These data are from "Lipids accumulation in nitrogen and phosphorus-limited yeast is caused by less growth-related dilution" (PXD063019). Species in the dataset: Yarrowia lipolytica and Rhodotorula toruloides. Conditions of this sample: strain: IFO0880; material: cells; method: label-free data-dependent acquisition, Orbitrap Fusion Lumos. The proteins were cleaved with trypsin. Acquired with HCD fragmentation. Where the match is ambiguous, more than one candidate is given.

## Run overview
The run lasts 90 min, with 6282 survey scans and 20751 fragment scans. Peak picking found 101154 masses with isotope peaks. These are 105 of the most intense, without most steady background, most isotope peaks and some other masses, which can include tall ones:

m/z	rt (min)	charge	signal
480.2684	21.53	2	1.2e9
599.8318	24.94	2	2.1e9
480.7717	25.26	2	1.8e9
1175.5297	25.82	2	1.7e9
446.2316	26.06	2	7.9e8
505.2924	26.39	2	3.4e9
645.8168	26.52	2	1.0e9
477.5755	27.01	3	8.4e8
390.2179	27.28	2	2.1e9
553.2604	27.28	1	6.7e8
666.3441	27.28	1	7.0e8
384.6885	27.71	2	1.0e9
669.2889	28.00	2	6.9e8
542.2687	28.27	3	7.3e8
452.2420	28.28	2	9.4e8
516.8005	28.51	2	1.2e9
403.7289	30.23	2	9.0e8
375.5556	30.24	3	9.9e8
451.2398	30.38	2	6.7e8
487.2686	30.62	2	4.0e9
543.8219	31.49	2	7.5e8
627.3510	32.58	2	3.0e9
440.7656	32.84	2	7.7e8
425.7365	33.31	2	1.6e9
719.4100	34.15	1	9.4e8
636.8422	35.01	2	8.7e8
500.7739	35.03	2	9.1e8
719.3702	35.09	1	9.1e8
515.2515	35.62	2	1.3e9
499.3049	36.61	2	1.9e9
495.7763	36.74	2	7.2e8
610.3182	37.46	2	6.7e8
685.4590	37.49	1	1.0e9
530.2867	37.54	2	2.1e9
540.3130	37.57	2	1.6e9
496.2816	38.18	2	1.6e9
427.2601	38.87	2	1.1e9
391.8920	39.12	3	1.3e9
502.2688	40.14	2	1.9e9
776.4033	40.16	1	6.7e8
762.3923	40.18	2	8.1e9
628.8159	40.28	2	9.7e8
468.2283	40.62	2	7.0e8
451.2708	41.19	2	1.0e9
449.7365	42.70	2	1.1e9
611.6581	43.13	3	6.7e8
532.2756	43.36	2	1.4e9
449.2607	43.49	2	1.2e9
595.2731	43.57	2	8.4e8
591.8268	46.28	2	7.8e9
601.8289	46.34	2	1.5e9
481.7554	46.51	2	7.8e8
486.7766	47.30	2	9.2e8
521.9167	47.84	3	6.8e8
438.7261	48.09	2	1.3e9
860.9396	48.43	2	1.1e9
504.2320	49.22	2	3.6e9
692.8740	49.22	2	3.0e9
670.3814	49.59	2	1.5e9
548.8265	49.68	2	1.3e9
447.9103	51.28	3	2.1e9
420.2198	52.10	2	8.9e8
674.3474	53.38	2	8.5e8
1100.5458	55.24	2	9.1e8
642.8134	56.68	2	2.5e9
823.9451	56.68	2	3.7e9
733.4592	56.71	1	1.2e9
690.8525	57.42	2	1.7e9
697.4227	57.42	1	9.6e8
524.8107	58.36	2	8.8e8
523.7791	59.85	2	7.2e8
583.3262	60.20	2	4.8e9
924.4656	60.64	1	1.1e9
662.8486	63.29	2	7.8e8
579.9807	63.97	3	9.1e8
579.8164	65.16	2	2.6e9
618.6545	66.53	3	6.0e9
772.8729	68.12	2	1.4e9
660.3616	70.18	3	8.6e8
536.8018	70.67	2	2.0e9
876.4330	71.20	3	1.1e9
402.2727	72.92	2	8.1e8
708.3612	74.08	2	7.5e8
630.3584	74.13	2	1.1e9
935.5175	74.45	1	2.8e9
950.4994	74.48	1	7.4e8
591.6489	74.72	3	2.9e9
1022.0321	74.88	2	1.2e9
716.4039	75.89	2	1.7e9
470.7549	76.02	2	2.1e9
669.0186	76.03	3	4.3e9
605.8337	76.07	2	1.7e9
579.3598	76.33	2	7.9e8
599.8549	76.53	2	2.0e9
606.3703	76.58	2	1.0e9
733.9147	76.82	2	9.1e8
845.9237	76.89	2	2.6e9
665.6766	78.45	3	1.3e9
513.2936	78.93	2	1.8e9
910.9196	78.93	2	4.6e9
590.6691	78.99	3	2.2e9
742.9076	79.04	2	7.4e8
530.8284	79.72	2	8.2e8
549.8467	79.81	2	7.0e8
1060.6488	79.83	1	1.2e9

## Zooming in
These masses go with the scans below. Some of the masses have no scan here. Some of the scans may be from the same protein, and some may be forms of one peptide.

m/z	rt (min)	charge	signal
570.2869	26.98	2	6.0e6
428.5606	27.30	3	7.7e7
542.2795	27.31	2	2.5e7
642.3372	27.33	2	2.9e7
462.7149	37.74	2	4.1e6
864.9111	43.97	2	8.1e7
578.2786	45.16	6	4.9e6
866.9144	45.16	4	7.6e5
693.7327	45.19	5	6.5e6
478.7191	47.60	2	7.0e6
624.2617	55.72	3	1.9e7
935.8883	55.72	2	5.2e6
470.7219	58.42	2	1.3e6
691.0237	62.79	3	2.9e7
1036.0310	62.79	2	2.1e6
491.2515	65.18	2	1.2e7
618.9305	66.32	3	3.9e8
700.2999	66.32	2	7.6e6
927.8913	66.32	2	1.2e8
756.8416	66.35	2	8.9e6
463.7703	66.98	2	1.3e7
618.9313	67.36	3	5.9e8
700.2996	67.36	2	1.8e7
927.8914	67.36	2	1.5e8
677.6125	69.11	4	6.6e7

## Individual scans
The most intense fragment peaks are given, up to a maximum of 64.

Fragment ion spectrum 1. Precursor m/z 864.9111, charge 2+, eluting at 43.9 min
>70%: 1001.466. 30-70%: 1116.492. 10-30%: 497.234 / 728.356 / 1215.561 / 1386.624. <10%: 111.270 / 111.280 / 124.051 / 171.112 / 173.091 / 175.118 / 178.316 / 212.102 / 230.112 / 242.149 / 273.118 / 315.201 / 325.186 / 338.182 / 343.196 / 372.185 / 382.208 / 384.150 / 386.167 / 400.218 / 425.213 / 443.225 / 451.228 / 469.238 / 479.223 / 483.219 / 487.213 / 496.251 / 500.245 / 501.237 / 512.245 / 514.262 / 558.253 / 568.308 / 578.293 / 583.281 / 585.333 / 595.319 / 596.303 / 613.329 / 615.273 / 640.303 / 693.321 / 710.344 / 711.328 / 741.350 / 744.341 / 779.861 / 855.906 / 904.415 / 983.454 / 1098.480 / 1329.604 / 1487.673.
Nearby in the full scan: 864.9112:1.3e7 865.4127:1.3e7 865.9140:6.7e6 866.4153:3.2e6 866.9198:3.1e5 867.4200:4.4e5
Peptide candidates:
1. LGATGNVDPYTGASSYR | 0.99
Source protein: BY PROTMAP: gi|472587821|gb|EMS25317.1| phospholipase A-2-activating protein [Rhodosporidium toruloides NP11] gi|647398882|emb|CDR43145.1| RHTO0S07e08812g1_1 [Rhodosporidium toruloides] (FGENESH: predicted gene_7.296, A0A0K3CHT3)
Peak annotations:
171.112  b2
173.091  int(AT)
175.118  y1
212.102  int(GAT-H2O)
230.112  int(GAT)
242.149  b3
273.118  int(TGN)
315.201  a4
325.186  b4-H2O
338.182  y2
343.196  b4
372.185  int(TGNV)
382.208  b5-H2O
386.167  int(GNVD)
400.218  b5
425.213  y3
496.251  b6-H2O
497.234  b6-NH3
501.237  y9(2+)
512.245  y4
514.262  b6
583.281  y5
585.333  a7
595.319  b7-H2O
596.303  b7-NH3
613.329  b7
640.303  y6
710.344  b8-H2O
711.328  b8-NH3
728.356  b8
741.350  y7
744.341  y14(2+)
779.861  y15(2+)
855.906  prec-H2O(2+)
904.415  y8
983.454  y9-H2O
1001.466  y9
1098.480  y10-H2O
1116.492  y10
1215.561  y11
1329.604  y12
1386.624  y13
1487.673  y14

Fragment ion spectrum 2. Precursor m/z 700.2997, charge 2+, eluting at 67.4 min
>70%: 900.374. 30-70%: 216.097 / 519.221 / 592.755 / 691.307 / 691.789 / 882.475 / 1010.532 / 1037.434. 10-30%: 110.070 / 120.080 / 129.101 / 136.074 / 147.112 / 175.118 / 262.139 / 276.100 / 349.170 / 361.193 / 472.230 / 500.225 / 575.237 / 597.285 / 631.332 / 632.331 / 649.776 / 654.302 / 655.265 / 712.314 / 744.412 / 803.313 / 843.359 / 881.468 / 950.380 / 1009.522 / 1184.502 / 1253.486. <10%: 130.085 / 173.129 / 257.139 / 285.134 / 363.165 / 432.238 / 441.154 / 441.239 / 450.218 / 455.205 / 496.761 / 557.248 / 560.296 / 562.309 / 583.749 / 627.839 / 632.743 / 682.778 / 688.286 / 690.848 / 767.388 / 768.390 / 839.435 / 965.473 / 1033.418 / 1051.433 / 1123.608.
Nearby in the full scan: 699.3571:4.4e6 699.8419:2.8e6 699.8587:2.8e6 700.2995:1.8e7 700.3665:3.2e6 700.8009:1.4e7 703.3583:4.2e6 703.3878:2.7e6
Peptide candidates:
1. TNFHGMDFTSDK | 0.99
Source protein: Small ribosomal subunit protein eS1 (RPS1, A0A2T0A0D2)
Peak annotations:
110.070  imm. H
120.080  imm. F
129.101  y1-H2O
130.085  y1-NH3
147.112  y1
216.097  b2
257.139  int(FH-CO)
262.139  y2
285.134  int(FH)
349.170  y3
363.165  b3
441.154  int(HGMD)
450.218  y4
472.230  a4
500.225  b4
519.221  y9(2+)
557.248  b5
583.749  y10-H2O(2+)
592.755  y10(2+)
597.285  y5
649.776  y11(2+)
688.286  b6
691.789  prec-NH3(2+)
712.314  y6
803.313  b7
843.359  y7
900.374  y8
950.380  b8
1033.418  b9-H2O
1037.434  y9
1051.433  b9
1184.502  y10
1253.486  b11

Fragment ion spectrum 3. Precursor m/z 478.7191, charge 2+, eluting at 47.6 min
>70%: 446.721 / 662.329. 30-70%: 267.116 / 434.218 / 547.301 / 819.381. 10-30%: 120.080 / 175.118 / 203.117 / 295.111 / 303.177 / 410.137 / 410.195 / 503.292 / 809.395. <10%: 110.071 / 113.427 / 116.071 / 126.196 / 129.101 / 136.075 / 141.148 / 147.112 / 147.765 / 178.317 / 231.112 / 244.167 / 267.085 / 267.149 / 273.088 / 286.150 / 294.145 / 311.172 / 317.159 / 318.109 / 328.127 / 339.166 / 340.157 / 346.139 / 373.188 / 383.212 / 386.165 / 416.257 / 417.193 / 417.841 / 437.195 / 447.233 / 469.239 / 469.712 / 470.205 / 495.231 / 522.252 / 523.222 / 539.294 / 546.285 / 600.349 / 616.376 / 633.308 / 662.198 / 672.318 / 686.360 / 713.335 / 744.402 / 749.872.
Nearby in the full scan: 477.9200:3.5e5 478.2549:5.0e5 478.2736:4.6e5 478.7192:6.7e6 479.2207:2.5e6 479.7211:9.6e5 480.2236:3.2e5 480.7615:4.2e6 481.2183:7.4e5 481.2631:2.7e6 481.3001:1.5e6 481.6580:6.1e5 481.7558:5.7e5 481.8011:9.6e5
Peptide candidates:
1. M[Oxidation]FDIMQR | 0.99
Source protein: Small ribosomal subunit protein eS1 (RPS1, A0A2T0A0D2)
Peak annotations:
120.080  imm. F
175.118  y1
231.112  b2-CH4SO
267.116  a2
286.150  y2-NH3
295.111  b2
303.177  y2
346.139  b3-CH4SO
373.188  int(IMQ)
410.137  b3
417.193  y3-NH3
434.218  y3
446.721  prec-CH4SO(2+)
469.712  prec-H2O(2+)
470.205  prec-NH3(2+)
523.222  b4
547.301  y4
662.329  y5
809.395  y6
Likely also present: RPDGLFLSYAHR (3+), giving y3 383.212, b5 539.294, y5 633.308, b6 686.360

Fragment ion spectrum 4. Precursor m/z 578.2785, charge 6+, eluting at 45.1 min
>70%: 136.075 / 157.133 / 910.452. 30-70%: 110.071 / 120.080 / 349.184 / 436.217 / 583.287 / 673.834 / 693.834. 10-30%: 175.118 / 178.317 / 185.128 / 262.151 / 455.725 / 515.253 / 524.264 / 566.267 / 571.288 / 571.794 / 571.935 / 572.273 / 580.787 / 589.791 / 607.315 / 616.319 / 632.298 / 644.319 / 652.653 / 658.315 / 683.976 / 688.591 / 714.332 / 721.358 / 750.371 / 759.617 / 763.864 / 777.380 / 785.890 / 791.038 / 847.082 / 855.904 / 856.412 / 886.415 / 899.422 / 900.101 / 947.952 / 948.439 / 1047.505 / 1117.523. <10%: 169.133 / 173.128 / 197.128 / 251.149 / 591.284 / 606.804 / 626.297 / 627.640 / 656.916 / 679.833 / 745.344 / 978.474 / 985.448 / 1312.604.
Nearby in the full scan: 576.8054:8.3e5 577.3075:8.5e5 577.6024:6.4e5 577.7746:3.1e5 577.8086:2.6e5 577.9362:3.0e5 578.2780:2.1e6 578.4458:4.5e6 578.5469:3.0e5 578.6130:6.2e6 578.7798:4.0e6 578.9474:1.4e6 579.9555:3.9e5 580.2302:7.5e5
Peptide candidates:
1. ALSSAPRPHSSSPSHAPSSGGYDALHPVMFSSSR | 0.99
Source protein: BY PROTMAP: gi|472587821|gb|EMS25317.1| phospholipase A-2-activating protein [Rhodosporidium toruloides NP11] gi|647398882|emb|CDR43145.1| RHTO0S07e08812g1_1 [Rhodosporidium toruloides] (FGENESH: predicted gene_7.296, A0A0K3CHT3)
Peak annotations:
110.071  imm. H
120.080  imm. F
136.075  imm. Y
157.133  a2
169.133  int(PV-CO)
175.118  y1
185.128  b2
197.128  int(PV)
251.149  int(LH)
262.151  y2
349.184  y3
436.217  y4
455.725  y8(2+)
515.253  y9-H2O(2+)
524.264  y9(2+)
566.267  y5-NH3
571.794  y10-H2O(2+)
580.787  y10(2+)
583.287  y5
589.791  b12(2+)
607.315  y11-H2O(2+)
616.319  y11(2+)
632.298  y18(3+)
652.653  b21(3+)
673.834  y12(2+)
714.332  y6
745.344  b23(3+)
750.371  b15(2+)
777.380  b16-NH3(2+)
785.890  b16(2+)
855.904  y16(2+)
856.412  y16(2+)+i
899.422  y17(2+)
910.452  y8
947.952  y18(2+)
978.474  b21(2+)
1047.505  y9
1117.523  b23(2+)

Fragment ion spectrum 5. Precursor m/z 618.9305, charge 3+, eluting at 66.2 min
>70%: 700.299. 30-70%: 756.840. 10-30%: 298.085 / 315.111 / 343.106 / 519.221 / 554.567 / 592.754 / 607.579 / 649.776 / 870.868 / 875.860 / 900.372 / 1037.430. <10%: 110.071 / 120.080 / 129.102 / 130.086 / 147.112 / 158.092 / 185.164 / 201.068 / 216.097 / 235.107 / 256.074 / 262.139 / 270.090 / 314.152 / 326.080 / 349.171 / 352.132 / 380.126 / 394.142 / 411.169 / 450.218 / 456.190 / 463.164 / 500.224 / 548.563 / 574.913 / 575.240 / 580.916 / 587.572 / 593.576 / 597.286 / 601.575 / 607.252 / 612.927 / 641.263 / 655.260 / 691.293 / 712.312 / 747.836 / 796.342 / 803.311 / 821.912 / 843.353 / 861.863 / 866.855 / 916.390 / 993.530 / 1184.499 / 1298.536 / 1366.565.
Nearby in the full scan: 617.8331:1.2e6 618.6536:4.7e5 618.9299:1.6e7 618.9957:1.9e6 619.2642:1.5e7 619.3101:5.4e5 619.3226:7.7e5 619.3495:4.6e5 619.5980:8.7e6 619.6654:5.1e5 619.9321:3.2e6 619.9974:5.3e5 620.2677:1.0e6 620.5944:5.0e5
Relative to scan 2, this peptide measures about 455.18 Da heavier. Recurring here: that scan's y6, y7, y8, y9, y9(2+), y10, y10(2+) and y11(2+).
Peptide candidates:
1. NC[Nethylmaleimide]LTNFHGMDFTSDK | 0.99
Source protein: Small ribosomal subunit protein eS1 (RPS1, A0A2T0A0D2)
Peak annotations:
110.071  imm. H
120.080  imm. F
129.102  y1-H2O
130.086  y1-NH3
147.112  y1
216.097  int(TN)
262.139  y2
315.111  a2
326.080  b2-NH3
343.106  b2
349.171  y3
394.142  int(MDF)
450.218  y4
456.190  b3
500.224  int(TNFH)
519.221  y9(2+)
580.916  y14(3+)
592.754  y10(2+)
597.286  y5
612.927  prec-H2O(3+)
641.263  y11-NH3(2+)
649.776  y11(2+)
691.293  y12-H2O(2+)
700.299  y12(2+)
712.312  y6
747.836  y13-H2O(2+)
756.840  y13(2+)
843.353  y7
861.863  y14-H2O(2+)
870.868  y14(2+)
900.372  y8
1037.430  y9
1184.499  y10
1298.536  y11

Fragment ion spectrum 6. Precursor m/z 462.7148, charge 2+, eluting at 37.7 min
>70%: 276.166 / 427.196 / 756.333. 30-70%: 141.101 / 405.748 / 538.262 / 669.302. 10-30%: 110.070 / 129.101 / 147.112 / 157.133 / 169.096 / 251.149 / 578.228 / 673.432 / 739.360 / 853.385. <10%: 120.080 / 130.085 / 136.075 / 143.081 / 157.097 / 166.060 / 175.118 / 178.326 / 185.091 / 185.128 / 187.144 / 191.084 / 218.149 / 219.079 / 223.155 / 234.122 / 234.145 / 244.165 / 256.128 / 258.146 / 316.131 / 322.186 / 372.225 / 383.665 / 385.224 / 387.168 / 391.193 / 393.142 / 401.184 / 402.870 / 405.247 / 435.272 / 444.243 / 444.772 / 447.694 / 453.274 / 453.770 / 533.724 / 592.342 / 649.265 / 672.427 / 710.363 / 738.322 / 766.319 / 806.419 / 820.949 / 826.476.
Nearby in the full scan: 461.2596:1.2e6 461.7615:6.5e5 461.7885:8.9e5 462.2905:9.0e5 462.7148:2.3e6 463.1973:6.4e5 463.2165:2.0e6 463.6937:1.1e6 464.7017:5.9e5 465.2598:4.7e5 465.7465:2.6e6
Peptide candidates:
1. APSMFDTR | 0.99
Source protein: Small ribosomal subunit protein eS1 (RPS1, A0A2T0A0D2)
Peak annotations:
120.080  imm. F
141.101  a2
157.097  int(PS-CO)
169.096  b2
175.118  y1
185.091  int(PS)
191.084  int(SM-CO)
219.079  int(SM)
256.128  b3
276.166  y2
316.131  int(PSM)
387.168  b4
391.193  y3
427.196  y7(2+)
538.262  y4
578.228  int(PSMFD)
649.265  b6
669.302  y5
738.322  y6-H2O
756.333  y6
853.385  y7

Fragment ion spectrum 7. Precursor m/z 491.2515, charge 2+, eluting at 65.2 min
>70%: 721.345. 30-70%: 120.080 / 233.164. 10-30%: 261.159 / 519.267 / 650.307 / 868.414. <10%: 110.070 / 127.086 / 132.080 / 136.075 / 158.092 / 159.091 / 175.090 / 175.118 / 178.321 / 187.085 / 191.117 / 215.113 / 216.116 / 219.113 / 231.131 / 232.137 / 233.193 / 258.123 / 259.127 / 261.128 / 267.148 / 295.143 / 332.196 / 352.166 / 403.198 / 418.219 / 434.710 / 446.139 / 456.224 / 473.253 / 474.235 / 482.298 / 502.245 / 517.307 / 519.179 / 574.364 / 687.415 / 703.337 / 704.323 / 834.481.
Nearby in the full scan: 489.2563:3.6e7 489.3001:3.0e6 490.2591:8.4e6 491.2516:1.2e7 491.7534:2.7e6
Peptide candidates:
1. LFAMTGWR | 0.99
Source protein: BY PROTMAP: gi|472584891|gb|EMS22466.1| Immunoglobulin E-set domain protein [Rhodosporidium toruloides NP11] gi|647400974|emb|CDR46876.1| RHTO0S13e02828g1_1 [Rhodosporidium toruloides] (FGENESH: predicted gene_18.10, A0A0K3CR71)
Peak annotations:
120.080  imm. F
158.092  y1-NH3
159.091  imm. W
175.118  y1
191.117  int(FA-CO)
219.113  int(FA)
233.164  a2
261.159  b2
332.196  b3
352.166  y6-H2O(2+)
418.219  y3
434.710  y7(2+)
502.245  y4-NH3
519.267  y4
650.307  y5
703.337  y6-H2O
704.323  y6-NH3
721.345  y6
868.414  y7

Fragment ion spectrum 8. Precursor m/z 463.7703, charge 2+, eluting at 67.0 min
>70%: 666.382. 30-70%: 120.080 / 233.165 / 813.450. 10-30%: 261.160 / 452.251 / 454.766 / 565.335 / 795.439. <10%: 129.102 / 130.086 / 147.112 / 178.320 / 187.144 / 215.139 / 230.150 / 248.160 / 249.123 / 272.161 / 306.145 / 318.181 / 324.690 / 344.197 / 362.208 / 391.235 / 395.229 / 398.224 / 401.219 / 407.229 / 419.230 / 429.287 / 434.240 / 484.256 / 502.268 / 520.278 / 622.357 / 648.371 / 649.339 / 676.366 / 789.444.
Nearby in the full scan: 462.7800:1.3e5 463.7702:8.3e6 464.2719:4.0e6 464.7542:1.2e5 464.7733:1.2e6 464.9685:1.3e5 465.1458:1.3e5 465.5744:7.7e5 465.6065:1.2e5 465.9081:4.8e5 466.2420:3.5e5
Peptide candidates:
1. LFTIGFTK | 0.99
Source protein: Small ribosomal subunit protein eS1 (RPS1, A0A2T0A0D2)
Peak annotations:
120.080  imm. F
129.102  y1-H2O
130.086  y1-NH3
147.112  y1
187.144  int(TI-CO)
215.139  int(TI)
230.150  y2-H2O
233.165  a2
248.160  y2
249.123  int(FT)
261.160  b2
272.161  int(TIG)
306.145  int(GFT)
318.181  int(IGF)
324.690  y6-H2O(2+)
344.197  b3-H2O
362.208  b3
395.229  y3
398.224  y7-H2O(2+)
407.229  y7(2+)
419.230  int(FTIG)
434.240  y4-H2O
452.251  y4
454.766  prec-H2O(2+)
565.335  y5
648.371  y6-H2O
666.382  y6
795.439  y7-H2O
813.450  y7

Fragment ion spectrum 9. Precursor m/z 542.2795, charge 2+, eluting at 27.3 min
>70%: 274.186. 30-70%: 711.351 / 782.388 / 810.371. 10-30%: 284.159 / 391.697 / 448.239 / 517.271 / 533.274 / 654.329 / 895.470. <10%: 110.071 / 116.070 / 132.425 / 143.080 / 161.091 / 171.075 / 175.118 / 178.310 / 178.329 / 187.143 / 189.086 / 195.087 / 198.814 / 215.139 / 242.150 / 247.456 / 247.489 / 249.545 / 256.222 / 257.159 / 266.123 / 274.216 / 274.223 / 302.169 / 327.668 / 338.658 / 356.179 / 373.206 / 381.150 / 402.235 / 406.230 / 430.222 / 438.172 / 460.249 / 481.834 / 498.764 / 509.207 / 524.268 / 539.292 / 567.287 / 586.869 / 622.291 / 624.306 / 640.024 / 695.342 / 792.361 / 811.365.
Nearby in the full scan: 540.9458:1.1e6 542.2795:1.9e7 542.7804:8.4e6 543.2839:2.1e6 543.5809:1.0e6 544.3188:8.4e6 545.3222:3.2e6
Peptide candidates:
1. STLAGHGADVR | 0.99
Source protein: BY PROTMAP: gi|472587821|gb|EMS25317.1| phospholipase A-2-activating protein [Rhodosporidium toruloides NP11] gi|647398882|emb|CDR43145.1| RHTO0S07e08812g1_1 [Rhodosporidium toruloides] (FGENESH: predicted gene_7.296, A0A0K3CHT3)
Peak annotations:
110.071  imm. H
161.091  a2
171.075  b2-H2O
175.118  y1
187.143  int(TL-CO)
189.086  b2
195.087  int(GH)
215.139  int(TL)
242.150  int(LAG)
257.159  y2-NH3
266.123  int(AGH)
274.186  y2
284.159  b3-H2O
302.169  b3
327.668  y6(2+)
356.179  y7(2+)
373.206  b4
381.150  int(HGAD)
391.697  y8(2+)
402.235  a5
430.222  b5
448.239  y9(2+)
460.249  y4
498.764  y10(2+)
517.271  y5
533.274  prec-H2O(2+)
539.292  a6
567.287  b6
624.306  b7
654.329  y6
695.342  b8
711.351  y7
782.388  y8
792.361  b9-H2O
810.371  b9
895.470  y9

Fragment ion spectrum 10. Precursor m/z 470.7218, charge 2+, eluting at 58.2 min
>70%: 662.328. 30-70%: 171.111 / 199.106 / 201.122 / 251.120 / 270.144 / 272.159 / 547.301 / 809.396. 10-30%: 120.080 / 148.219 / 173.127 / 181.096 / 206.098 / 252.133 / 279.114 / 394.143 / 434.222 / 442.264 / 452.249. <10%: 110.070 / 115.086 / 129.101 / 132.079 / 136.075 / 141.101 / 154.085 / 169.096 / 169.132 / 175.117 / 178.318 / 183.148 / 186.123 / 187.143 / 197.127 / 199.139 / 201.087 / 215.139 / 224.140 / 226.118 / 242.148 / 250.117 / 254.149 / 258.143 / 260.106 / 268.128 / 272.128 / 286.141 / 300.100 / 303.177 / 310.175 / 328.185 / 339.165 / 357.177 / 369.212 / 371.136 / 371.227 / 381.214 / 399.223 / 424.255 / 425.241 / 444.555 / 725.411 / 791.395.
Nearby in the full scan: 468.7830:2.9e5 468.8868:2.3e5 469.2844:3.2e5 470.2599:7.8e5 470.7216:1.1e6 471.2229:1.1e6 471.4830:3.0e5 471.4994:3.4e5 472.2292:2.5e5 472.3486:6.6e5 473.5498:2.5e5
Relative to scan 3, this peptide measures about 15.99 Da lighter. Recurring here: that scan's y1, y2, y3, y4, y5 and y6. Moved by the same mass: that scan's b2 to 279.114, b3 to 394.143.
Peptide candidates:
1. MFDIMQR | 0.99
Source protein: Small ribosomal subunit protein eS1 (RPS1, A0A2T0A0D2)
Peak annotations:
120.080  imm. F
175.117  y1
251.120  a2
279.114  b2
303.177  y2
394.143  b3
434.222  y3
547.301  y4
662.328  y5
809.396  y6

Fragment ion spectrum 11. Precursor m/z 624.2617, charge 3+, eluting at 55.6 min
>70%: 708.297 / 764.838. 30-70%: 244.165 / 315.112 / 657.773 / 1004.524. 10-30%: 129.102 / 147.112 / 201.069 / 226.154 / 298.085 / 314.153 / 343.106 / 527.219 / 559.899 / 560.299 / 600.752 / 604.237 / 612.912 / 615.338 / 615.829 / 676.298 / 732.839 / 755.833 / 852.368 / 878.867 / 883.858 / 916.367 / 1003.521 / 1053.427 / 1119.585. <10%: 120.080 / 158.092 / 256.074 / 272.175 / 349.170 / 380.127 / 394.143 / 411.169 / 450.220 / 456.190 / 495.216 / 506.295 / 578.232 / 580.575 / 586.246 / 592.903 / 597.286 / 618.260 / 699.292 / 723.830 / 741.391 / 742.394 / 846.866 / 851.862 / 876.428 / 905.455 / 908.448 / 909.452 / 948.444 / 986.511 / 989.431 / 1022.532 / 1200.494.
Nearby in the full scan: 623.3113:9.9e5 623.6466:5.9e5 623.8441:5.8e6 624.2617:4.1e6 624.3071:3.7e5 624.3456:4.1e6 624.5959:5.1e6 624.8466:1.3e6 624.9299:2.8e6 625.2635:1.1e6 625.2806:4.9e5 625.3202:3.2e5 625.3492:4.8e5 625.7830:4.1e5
Against scan 5, the neutral mass is about 15.99 Da heavier. Recurring here: scan 5's b2, b3, y1, y3, y4 and y5. Shifted by that mass, divided by the ion's charge: scan 5's y8 to 916.367, y9 to 1053.427, y9(2+) to 527.219, y10 to 1200.494, y10(2+) to 600.752.
Peptide candidates:
1. NC[Nethylmaleimide]LTNFHGM[Oxidation]DFTSDK | 0.99
Source protein: Small ribosomal subunit protein eS1 (RPS1, A0A2T0A0D2)
Peak annotations:
120.080  imm. F
129.102  y1-H2O
147.112  y1
315.112  a2
343.106  b2
349.170  y3
450.220  y4
456.190  b3
495.216  y9-CH4SO(2+)
527.219  y9(2+)
586.246  y14(3+)
597.286  y5
600.752  y10(2+)
618.260  prec-H2O(3+)
657.773  y11(2+)
676.298  y12-CH4SO(2+)
699.292  y12-H2O(2+)
708.297  y12(2+)
732.839  y13-CH4SO(2+)
755.833  y13-H2O(2+)
764.838  y13(2+)
846.866  y14-CH4SO(2+)
852.368  y8-CH4SO
878.867  y14(2+)
916.367  y8
989.431  y9-CH4SO
1053.427  y9
1200.494  y10

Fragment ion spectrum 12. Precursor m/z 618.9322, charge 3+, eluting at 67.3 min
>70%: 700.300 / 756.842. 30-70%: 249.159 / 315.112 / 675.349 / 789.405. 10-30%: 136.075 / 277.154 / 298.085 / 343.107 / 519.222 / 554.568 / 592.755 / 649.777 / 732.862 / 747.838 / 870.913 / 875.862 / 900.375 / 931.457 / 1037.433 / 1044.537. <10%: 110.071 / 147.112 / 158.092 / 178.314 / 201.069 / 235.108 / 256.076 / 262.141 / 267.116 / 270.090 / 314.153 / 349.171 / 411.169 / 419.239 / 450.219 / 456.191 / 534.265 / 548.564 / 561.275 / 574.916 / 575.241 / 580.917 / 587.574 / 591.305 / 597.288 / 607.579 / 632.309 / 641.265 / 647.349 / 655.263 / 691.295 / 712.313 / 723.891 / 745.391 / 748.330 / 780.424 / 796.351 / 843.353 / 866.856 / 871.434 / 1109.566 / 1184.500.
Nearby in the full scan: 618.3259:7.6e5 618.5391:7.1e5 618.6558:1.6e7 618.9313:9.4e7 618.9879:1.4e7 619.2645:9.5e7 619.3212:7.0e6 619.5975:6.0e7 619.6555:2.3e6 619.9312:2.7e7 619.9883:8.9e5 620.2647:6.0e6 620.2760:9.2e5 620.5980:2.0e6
Same precursor as scan 5. The peaks in common include scan 5's y9, y9(2+), y10, y10(2+), y11(2+), y12(2+), y13(2+) and y14(3+).
Peptide candidates:
1. NC[Nethylmaleimide]LTNFHGMDFTSDK | 0.99
Source protein: Small ribosomal subunit protein eS1 (RPS1, A0A2T0A0D2)
Peak annotations:
110.071  imm. H
147.112  y1
262.141  y2
315.112  a2
343.107  b2
349.171  y3
450.219  y4
456.191  b3
519.222  y9(2+)
580.917  y14(3+)
592.755  y10(2+)
597.288  y5
641.265  y11-NH3(2+)
649.777  y11(2+)
691.295  y12-H2O(2+)
700.300  y12(2+)
712.313  y6
747.838  y13-H2O(2+)
748.330  y13-NH3(2+)
756.842  y13(2+)
843.353  y7
900.375  y8
1037.433  y9
1184.500  y10
Likely also present: IYLDPAHLGEIANANSR (3+), giving b2 277.154, y5 561.275, y6 632.309, y7 745.391, y9 931.457, y10 1044.537, b10 1109.566

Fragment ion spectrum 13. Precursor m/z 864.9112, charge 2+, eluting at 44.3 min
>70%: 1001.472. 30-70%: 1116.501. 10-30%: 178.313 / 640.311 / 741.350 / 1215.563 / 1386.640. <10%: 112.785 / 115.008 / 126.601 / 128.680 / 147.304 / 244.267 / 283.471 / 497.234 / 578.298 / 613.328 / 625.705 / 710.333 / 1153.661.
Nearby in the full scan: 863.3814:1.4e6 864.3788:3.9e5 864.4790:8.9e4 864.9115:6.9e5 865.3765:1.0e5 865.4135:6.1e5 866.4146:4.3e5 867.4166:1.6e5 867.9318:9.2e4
Same precursor as scan 1 and at about the same time. Recurring here: scan 1's b7, y6, y7, y9, y10, y11 and y13.
Peptide candidates:
1. LGATGNVDPYTGASSYR | 0.90
Source protein: BY PROTMAP: gi|472587821|gb|EMS25317.1| phospholipase A-2-activating protein [Rhodosporidium toruloides NP11] gi|647398882|emb|CDR43145.1| RHTO0S07e08812g1_1 [Rhodosporidium toruloides] (FGENESH: predicted gene_7.296, A0A0K3CHT3)
Peak annotations:
497.234  b6-NH3
613.328  b7
640.311  y6
710.333  b8-H2O
741.350  y7
1001.472  y9
1116.501  y10
1215.563  y11
1386.640  y13

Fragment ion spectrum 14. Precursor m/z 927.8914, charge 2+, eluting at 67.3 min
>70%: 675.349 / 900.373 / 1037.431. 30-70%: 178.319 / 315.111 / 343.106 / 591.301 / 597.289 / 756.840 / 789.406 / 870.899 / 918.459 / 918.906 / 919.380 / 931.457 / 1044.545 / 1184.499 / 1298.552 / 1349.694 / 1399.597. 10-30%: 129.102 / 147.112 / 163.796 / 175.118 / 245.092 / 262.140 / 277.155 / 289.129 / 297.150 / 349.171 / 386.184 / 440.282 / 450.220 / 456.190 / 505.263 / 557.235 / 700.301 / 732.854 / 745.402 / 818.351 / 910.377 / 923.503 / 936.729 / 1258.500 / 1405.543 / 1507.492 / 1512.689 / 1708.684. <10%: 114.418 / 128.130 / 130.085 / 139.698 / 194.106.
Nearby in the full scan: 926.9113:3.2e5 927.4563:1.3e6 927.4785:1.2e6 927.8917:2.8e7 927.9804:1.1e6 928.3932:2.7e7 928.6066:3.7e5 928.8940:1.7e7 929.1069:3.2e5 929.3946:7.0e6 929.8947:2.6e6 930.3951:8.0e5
The same neutral mass as scan 5, at another charge. The peaks in common include that scan's y4, y5, y8, y9, y10, y11, y12(2+) and y13(2+).
Peptide candidates:
1. NC[Nethylmaleimide]LTNFHGMDFTSDK | 0.99
Source protein: Small ribosomal subunit protein eS1 (RPS1, A0A2T0A0D2)
Peak annotations:
129.102  y1-H2O
130.085  y1-NH3
147.112  y1
262.140  y2
315.111  a2
343.106  b2
349.171  y3
450.220  y4
456.190  b3
557.235  b4
597.289  y5
700.301  y12(2+)
756.840  y13(2+)
818.351  b6
900.373  y8
919.380  prec-NH3(2+)
1037.431  y9
1184.499  y10
1258.500  b10
1298.552  y11
1399.597  y12
1405.543  b11
1512.689  y13
1708.684  b14

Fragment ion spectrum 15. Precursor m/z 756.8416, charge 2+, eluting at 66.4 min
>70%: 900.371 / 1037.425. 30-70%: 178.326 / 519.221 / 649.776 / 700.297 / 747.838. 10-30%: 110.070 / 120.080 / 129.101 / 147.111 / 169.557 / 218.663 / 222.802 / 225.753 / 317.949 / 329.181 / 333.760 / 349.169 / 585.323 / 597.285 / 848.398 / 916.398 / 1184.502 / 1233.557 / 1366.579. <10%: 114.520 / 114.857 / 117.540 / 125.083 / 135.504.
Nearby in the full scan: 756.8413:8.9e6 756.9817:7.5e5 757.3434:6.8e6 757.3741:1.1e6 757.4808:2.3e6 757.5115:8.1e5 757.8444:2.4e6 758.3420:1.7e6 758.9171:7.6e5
Compared with scan 2, this peptide measures about 113.08 Da heavier. Recurring here: scan 2's y1, y3, y5, y8, y9, y9(2+), y10 and y11(2+). Moved by the same mass: scan 2's b2 to 329.181 (b3 here), b7 to 916.398 (b8 here), b11 to 1366.579 (b12 here).
Peptide candidates:
1. LTNFHGMDFTSDK | 0.99
Source protein: Small ribosomal subunit protein eS1 (RPS1, A0A2T0A0D2)
Peak annotations:
110.070  imm. H
120.080  imm. F
129.101  y1-H2O
147.111  y1
329.181  b3
349.169  y3
519.221  y9(2+)
597.285  y5
649.776  y11(2+)
700.297  y12(2+)
747.838  prec-H2O(2+)
900.371  y8
916.398  b8
1037.425  y9
1184.502  y10
1366.579  b12

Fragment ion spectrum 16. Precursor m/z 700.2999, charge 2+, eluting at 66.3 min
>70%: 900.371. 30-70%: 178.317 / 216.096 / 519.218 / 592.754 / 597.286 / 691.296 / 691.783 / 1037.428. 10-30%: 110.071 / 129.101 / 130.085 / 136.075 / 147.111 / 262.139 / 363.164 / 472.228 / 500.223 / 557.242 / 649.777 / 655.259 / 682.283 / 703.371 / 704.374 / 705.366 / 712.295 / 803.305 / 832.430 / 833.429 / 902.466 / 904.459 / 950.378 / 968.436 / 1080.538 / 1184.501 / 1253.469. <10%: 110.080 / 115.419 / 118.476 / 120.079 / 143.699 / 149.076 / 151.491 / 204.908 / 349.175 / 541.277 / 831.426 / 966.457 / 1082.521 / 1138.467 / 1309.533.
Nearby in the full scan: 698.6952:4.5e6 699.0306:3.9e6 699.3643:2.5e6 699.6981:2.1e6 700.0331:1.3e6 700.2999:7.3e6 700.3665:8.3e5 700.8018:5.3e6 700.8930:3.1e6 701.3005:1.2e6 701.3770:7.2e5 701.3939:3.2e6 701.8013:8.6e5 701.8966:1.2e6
The same precursor as scan 2. Shared peaks include that scan's y3, y5, y8, y9, y9(2+), y10, y10(2+) and y11(2+).
Peptide candidates:
1. TNFHGMDFTSDK | 0.99
Source protein: Small ribosomal subunit protein eS1 (RPS1, A0A2T0A0D2)
Peak annotations:
110.071  imm. H
120.079  imm. F
129.101  y1-H2O
130.085  y1-NH3
147.111  y1
216.096  b2
262.139  y2
349.175  y3
363.164  b3
472.228  a4
500.223  b4
519.218  y9(2+)
557.242  b5
592.754  y10(2+)
597.286  y5
649.777  y11(2+)
691.296  prec-H2O(2+)
691.783  prec-NH3(2+)
803.305  b7
900.371  y8
950.378  b8
1037.428  y9
1138.467  b10
1184.501  y10
1253.469  b11

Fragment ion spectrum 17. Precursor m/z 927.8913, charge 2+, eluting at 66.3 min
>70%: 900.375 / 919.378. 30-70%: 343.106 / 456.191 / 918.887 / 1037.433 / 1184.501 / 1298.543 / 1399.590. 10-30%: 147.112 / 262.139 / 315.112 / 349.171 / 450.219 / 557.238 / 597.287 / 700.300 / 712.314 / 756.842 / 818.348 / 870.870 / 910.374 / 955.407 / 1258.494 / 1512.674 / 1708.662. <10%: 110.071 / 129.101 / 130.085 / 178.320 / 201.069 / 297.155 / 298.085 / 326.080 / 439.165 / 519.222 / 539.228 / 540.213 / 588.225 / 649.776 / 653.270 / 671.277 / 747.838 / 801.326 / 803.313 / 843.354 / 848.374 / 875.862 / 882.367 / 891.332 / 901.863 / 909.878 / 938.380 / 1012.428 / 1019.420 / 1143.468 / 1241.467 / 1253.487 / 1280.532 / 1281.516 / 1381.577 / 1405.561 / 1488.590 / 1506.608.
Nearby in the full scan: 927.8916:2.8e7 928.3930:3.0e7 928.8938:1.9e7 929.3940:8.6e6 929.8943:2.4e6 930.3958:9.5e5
Same precursor as scan 14. Recurring here: scan 14's y8, y9, y10, y11, y12, y12(2+), y13 and y13(2+).
Peptide candidates:
1. NC[Nethylmaleimide]LTNFHGMDFTSDK | 0.99
Source protein: Small ribosomal subunit protein eS1 (RPS1, A0A2T0A0D2)
Peak annotations:
110.071  imm. H
129.101  y1-H2O
130.085  y1-NH3
147.112  y1
262.139  y2
315.112  a2
326.080  b2-NH3
343.106  b2
349.171  y3
439.165  b3-NH3
450.219  y4
456.191  b3
519.222  y9(2+)
539.228  b4-H2O
540.213  b4-NH3
557.238  b4
597.287  y5
649.776  y11(2+)
653.270  b5-H2O
671.277  b5
700.300  y12(2+)
712.314  y6
747.838  y13-H2O(2+)
756.842  y13(2+)
801.326  b6-NH3
818.348  b6
843.354  y7
870.870  y14(2+)
882.367  y8-H2O
900.375  y8
918.887  prec-H2O(2+)
919.378  prec-NH3(2+)
938.380  b7-NH3
955.407  b7
1012.428  b8
1019.420  y9-H2O
1037.433  y9
1143.468  b9
1184.501  y10
1241.467  b10-NH3
1258.494  b10
1280.532  y11-H2O
1281.516  y11-NH3
1298.543  y11
1381.577  y12-H2O
1399.590  y12
1405.561  b11
1488.590  b12-H2O
1506.608  b12
1512.674  y13
1708.662  b14

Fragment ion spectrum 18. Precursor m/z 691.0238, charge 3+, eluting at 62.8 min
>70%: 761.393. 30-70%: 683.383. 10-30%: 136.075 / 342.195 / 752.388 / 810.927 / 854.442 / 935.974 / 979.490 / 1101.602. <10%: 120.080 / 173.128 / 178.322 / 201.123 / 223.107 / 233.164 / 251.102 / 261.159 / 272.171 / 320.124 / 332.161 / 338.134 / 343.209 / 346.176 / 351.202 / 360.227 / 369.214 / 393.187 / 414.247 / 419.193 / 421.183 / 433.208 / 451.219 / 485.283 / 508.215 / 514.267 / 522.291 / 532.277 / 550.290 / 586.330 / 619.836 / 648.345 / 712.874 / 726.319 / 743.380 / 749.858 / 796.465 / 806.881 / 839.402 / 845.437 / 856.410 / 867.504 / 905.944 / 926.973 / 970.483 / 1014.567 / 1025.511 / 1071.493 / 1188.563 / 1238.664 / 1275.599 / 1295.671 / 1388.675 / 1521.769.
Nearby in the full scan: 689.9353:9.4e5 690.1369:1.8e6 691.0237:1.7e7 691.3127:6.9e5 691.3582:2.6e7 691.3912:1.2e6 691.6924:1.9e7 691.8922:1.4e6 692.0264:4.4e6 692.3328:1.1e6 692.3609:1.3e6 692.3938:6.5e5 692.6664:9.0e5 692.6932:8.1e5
Peptide candidates:
1. LSYSVPEGHSFALPTAAAPR | 0.99
Source protein: INO80 complex subunit B-like conserved region domain-containing protein (AAT19DRAFT_9367, A0A2T0A1Z0)
Peak annotations:
120.080  imm. F
136.075  imm. Y
173.128  a2
201.123  b2
223.107  int(SY-CO)
251.102  int(SY)
272.171  y2
320.124  int(SYS-H2O)
338.134  int(SYS)
342.195  y7(2+)
343.209  y3
346.176  b3-H2O
414.247  y4
421.183  int(PEGH)
433.208  b4-H2O
451.219  b4
485.283  y5
508.215  int(PEGHS)
522.291  a5
532.277  b5-H2O
550.290  b5
586.330  y6
619.836  y12(2+)
648.345  y13(2+)
683.383  y7
752.388  y15-H2O(2+)
761.393  y15(2+)
796.465  y8
810.927  y16(2+)
845.437  y17-H2O(2+)
854.442  y17(2+)
867.504  y9
926.973  y18-H2O(2+)
935.974  y18(2+)
970.483  y19-H2O(2+)
979.490  y19(2+)
1014.567  y10
1101.602  y11
1238.664  y12
1275.599  b12
1388.675  b13
1521.769  y15

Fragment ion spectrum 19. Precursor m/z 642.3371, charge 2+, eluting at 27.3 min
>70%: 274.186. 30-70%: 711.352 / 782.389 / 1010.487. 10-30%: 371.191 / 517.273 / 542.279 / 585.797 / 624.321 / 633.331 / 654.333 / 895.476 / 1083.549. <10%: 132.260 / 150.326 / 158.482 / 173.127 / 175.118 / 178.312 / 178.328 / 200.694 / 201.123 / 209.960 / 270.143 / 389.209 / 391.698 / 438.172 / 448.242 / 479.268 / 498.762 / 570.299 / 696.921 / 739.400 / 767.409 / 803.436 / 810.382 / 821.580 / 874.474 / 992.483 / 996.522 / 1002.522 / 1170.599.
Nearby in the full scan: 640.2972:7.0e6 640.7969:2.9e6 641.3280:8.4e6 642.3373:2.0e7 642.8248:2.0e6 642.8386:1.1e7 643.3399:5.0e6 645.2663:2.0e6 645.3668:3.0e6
Compared with scan 9, this peptide measures about 200.12 Da heavier. The two peak together, so the shorter may have broken off the longer in the ion source. The peaks in common include scan 9's y1, y2, y5, y6, y7, y8, y8(2+) and y10(2+). Shifted by that mass: that scan's b2 to 389.209 (b4 here), b6 to 767.409 (b8 here), b9 to 1010.487 (b11 here).
Peptide candidates:
1. LSSTLAGHGADVR | 0.99
Source protein: BY PROTMAP: gi|472587821|gb|EMS25317.1| phospholipase A-2-activating protein [Rhodosporidium toruloides NP11] gi|647398882|emb|CDR43145.1| RHTO0S07e08812g1_1 [Rhodosporidium toruloides] (FGENESH: predicted gene_7.296, A0A0K3CHT3)
Peak annotations:
173.127  a2
175.118  y1
201.123  b2
270.143  b3-H2O
274.186  y2
371.191  b4-H2O
389.209  b4
391.698  y8(2+)
498.762  y10(2+)
517.273  y5
542.279  y11(2+)
585.797  y12(2+)
633.331  prec-H2O(2+)
654.333  y6
711.352  y7
767.409  b8
782.389  y8
992.483  b11-H2O
996.522  y10
1010.487  b11
1083.549  y11
1170.599  y12

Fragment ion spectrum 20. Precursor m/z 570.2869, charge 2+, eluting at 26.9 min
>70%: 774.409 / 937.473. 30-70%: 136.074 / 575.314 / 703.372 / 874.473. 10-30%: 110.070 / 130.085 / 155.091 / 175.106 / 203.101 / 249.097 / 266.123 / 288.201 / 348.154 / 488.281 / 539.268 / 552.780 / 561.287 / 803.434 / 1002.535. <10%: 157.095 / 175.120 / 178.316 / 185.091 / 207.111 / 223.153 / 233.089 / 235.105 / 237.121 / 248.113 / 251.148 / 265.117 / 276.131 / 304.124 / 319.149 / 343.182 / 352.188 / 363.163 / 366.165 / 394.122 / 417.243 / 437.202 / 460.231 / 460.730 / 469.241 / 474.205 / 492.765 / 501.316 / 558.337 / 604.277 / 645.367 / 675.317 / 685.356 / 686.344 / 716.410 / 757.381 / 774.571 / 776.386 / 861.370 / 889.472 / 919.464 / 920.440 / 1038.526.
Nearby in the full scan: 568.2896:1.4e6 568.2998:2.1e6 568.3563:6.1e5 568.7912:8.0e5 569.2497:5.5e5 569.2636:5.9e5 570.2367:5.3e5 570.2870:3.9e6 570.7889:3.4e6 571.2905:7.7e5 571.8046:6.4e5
Peptide candidates:
1. TTYAQSAQ[Deamidated]IR | 0.99
Source protein: Small ribosomal subunit protein eS1 (RPS1, A0A2T0A0D2)
Peak annotations:
136.074  imm. Y
175.106  a2
175.120  y1
185.091  b2-H2O
203.101  b2
207.111  int(YA-CO)
235.105  int(YA)
237.121  int(TY-CO)
265.117  int(TY)
288.201  y2
343.182  y6-H2O(2+)
348.154  b3-H2O
352.188  y6(2+)
363.163  int(YAQ)
366.165  b3
417.243  y3
437.202  b4
460.231  y8-H2O(2+)
460.730  y8-NH3(2+)
469.241  y8(2+)
488.281  y4
561.287  prec-H2O(2+)
575.314  y5
685.356  y6-H2O
686.344  y6-NH3
703.372  y6
757.381  y7-NH3
774.409  y7
919.464  y8-H2O
920.440  y8-NH3
937.473  y8
1038.526  y9

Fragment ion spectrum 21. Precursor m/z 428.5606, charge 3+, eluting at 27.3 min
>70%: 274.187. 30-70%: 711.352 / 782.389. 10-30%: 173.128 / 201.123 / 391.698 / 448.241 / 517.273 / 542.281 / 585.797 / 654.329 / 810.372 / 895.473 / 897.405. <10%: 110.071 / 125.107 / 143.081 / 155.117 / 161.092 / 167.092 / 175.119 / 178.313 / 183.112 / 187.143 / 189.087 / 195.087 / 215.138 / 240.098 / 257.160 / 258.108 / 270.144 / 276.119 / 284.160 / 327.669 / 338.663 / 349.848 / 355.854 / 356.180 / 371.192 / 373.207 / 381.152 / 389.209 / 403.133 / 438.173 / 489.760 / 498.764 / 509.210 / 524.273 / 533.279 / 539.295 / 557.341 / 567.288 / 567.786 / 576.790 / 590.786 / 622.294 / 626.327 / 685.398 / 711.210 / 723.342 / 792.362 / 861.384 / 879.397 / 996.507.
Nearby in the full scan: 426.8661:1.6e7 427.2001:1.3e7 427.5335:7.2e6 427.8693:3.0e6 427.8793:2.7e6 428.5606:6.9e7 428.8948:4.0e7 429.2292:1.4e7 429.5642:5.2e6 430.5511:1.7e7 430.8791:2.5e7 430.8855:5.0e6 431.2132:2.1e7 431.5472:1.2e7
Same neutral mass as scan 19, at another charge and at about the same time. The peaks in common include scan 19's y5, y6, y7, y8, y8(2+), y10(2+), y11(2+) and y12(2+).
Peptide candidates:
1. LSSTLAGHGADVR | 0.99
Source protein: BY PROTMAP: gi|472587821|gb|EMS25317.1| phospholipase A-2-activating protein [Rhodosporidium toruloides NP11] gi|647398882|emb|CDR43145.1| RHTO0S07e08812g1_1 [Rhodosporidium toruloides] (FGENESH: predicted gene_7.296, A0A0K3CHT3)
Peak annotations:
110.071  imm. H
161.092  int(ST-CO)
167.092  int(GH-CO)
173.128  a2
175.119  y1
183.112  b2-H2O
187.143  int(TL-CO)
189.087  int(ST)
195.087  int(GH)
201.123  b2
215.138  int(TL)
257.160  y2-NH3
258.108  int(SST-H2O)
270.144  b3-H2O
274.187  y2
276.119  int(SST)
327.669  y6(2+)
356.180  y7(2+)
371.192  b4-H2O
373.207  int(STLA)
381.152  int(HGAD)
391.698  y8(2+)
489.760  y10-H2O(2+)
498.764  y10(2+)
517.273  y5
533.279  y11-H2O(2+)
542.281  y11(2+)
576.790  y12-H2O(2+)
585.797  y12(2+)
654.329  y6
711.352  y7
782.389  y8

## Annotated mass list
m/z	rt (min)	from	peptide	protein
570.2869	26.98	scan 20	TTYAQSAQ[Deamidated]IR	RPS1
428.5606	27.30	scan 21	LSSTLAGHGADVR	BY PROTMAP: gi|472587821|gb|EMS25317.1| phospholipase A-2-activating protein [Rhodosporidium toruloides NP11] gi|647398882|emb|CDR43145.1| RHTO0S07e08812g1_1 [Rhodosporidium toruloides] (A0A0K3CHT3)
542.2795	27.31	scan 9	STLAGHGADVR	BY PROTMAP: gi|472587821|gb|EMS25317.1| phospholipase A-2-activating protein [Rhodosporidium toruloides NP11] gi|647398882|emb|CDR43145.1| RHTO0S07e08812g1_1 [Rhodosporidium toruloides] (A0A0K3CHT3)
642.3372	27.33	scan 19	LSSTLAGHGADVR	BY PROTMAP: gi|472587821|gb|EMS25317.1| phospholipase A-2-activating protein [Rhodosporidium toruloides NP11] gi|647398882|emb|CDR43145.1| RHTO0S07e08812g1_1 [Rhodosporidium toruloides] (A0A0K3CHT3)
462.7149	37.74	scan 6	APSMFDTR	RPS1
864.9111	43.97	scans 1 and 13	LGATGNVDPYTGASSYR	BY PROTMAP: gi|472587821|gb|EMS25317.1| phospholipase A-2-activating protein [Rhodosporidium toruloides NP11] gi|647398882|emb|CDR43145.1| RHTO0S07e08812g1_1 [Rhodosporidium toruloides] (A0A0K3CHT3)
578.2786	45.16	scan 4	ALSSAPRPHSSSPSHAPSSGGYDALHPVMFSSSR	BY PROTMAP: gi|472587821|gb|EMS25317.1| phospholipase A-2-activating protein [Rhodosporidium toruloides NP11] gi|647398882|emb|CDR43145.1| RHTO0S07e08812g1_1 [Rhodosporidium toruloides] (A0A0K3CHT3)
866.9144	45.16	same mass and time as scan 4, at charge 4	ALSSAPRPHSSSPSHAPSSGGYDALHPVMFSSSR	BY PROTMAP: gi|472587821|gb|EMS25317.1| phospholipase A-2-activating protein [Rhodosporidium toruloides NP11] gi|647398882|emb|CDR43145.1| RHTO0S07e08812g1_1 [Rhodosporidium toruloides] (A0A0K3CHT3)
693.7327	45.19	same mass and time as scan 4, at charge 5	ALSSAPRPHSSSPSHAPSSGGYDALHPVMFSSSR	BY PROTMAP: gi|472587821|gb|EMS25317.1| phospholipase A-2-activating protein [Rhodosporidium toruloides NP11] gi|647398882|emb|CDR43145.1| RHTO0S07e08812g1_1 [Rhodosporidium toruloides] (A0A0K3CHT3)
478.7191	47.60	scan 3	M[Oxidation]FDIMQR	RPS1
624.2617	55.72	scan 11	NC[Nethylmaleimide]LTNFHGM[Oxidation]DFTSDK	RPS1
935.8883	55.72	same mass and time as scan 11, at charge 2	NC[Nethylmaleimide]LTNFHGM[Oxidation]DFTSDK	RPS1
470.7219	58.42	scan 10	MFDIMQR	RPS1
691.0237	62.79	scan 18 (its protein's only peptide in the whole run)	LSYSVPEGHSFALPTAAAPR	INO80 complex subunit B-like conserved region domain-containing protein (A0A2T0A1Z0) (rests on one peptide)
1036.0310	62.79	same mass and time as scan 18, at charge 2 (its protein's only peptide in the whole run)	LSYSVPEGHSFALPTAAAPR	INO80 complex subunit B-like conserved region domain-containing protein (A0A2T0A1Z0) (rests on one peptide)
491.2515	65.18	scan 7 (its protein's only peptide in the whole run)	LFAMTGWR	BY PROTMAP: gi|472584891|gb|EMS22466.1| Immunoglobulin E-set domain protein [Rhodosporidium toruloides NP11] gi|647400974|emb|CDR46876.1| RHTO0S13e02828g1_1 [Rhodosporidium toruloides] (A0A0K3CR71) (rests on one peptide)
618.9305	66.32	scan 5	NC[Nethylmaleimide]LTNFHGMDFTSDK	RPS1
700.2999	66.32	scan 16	TNFHGMDFTSDK	RPS1
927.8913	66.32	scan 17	NC[Nethylmaleimide]LTNFHGMDFTSDK	RPS1
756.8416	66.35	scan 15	LTNFHGMDFTSDK	RPS1
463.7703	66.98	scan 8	LFTIGFTK	RPS1
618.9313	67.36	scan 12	NC[Nethylmaleimide]LTNFHGMDFTSDK	RPS1
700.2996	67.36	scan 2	TNFHGMDFTSDK	RPS1
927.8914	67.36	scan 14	NC[Nethylmaleimide]LTNFHGMDFTSDK	RPS1
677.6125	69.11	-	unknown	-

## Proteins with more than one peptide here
- Scans 1, 4, 9, 13, 19 and 21: 4 peptides of BY PROTMAP: gi|472587821|gb|EMS25317.1| phospholipase A-2-activating protein [Rhodosporidium toruloides NP11] gi|647398882|emb|CDR43145.1| RHTO0S07e08812g1_1 [Rhodosporidium toruloides] (FGENESH: predicted gene_7.296, A0A0K3CHT3). These scans cover residues 14-60 and 517-533 of its 838 residues.
- Scans 2, 3, 5, 6, 8, 10, 11, 12, 14, 15, 16, 17 and 20: 7 peptides of Small ribosomal subunit protein eS1 (RPS1, A0A2T0A0D2). These scans cover residues 34-41, 95-109, 137-144, 153-162 and 168-174 of its 257 residues.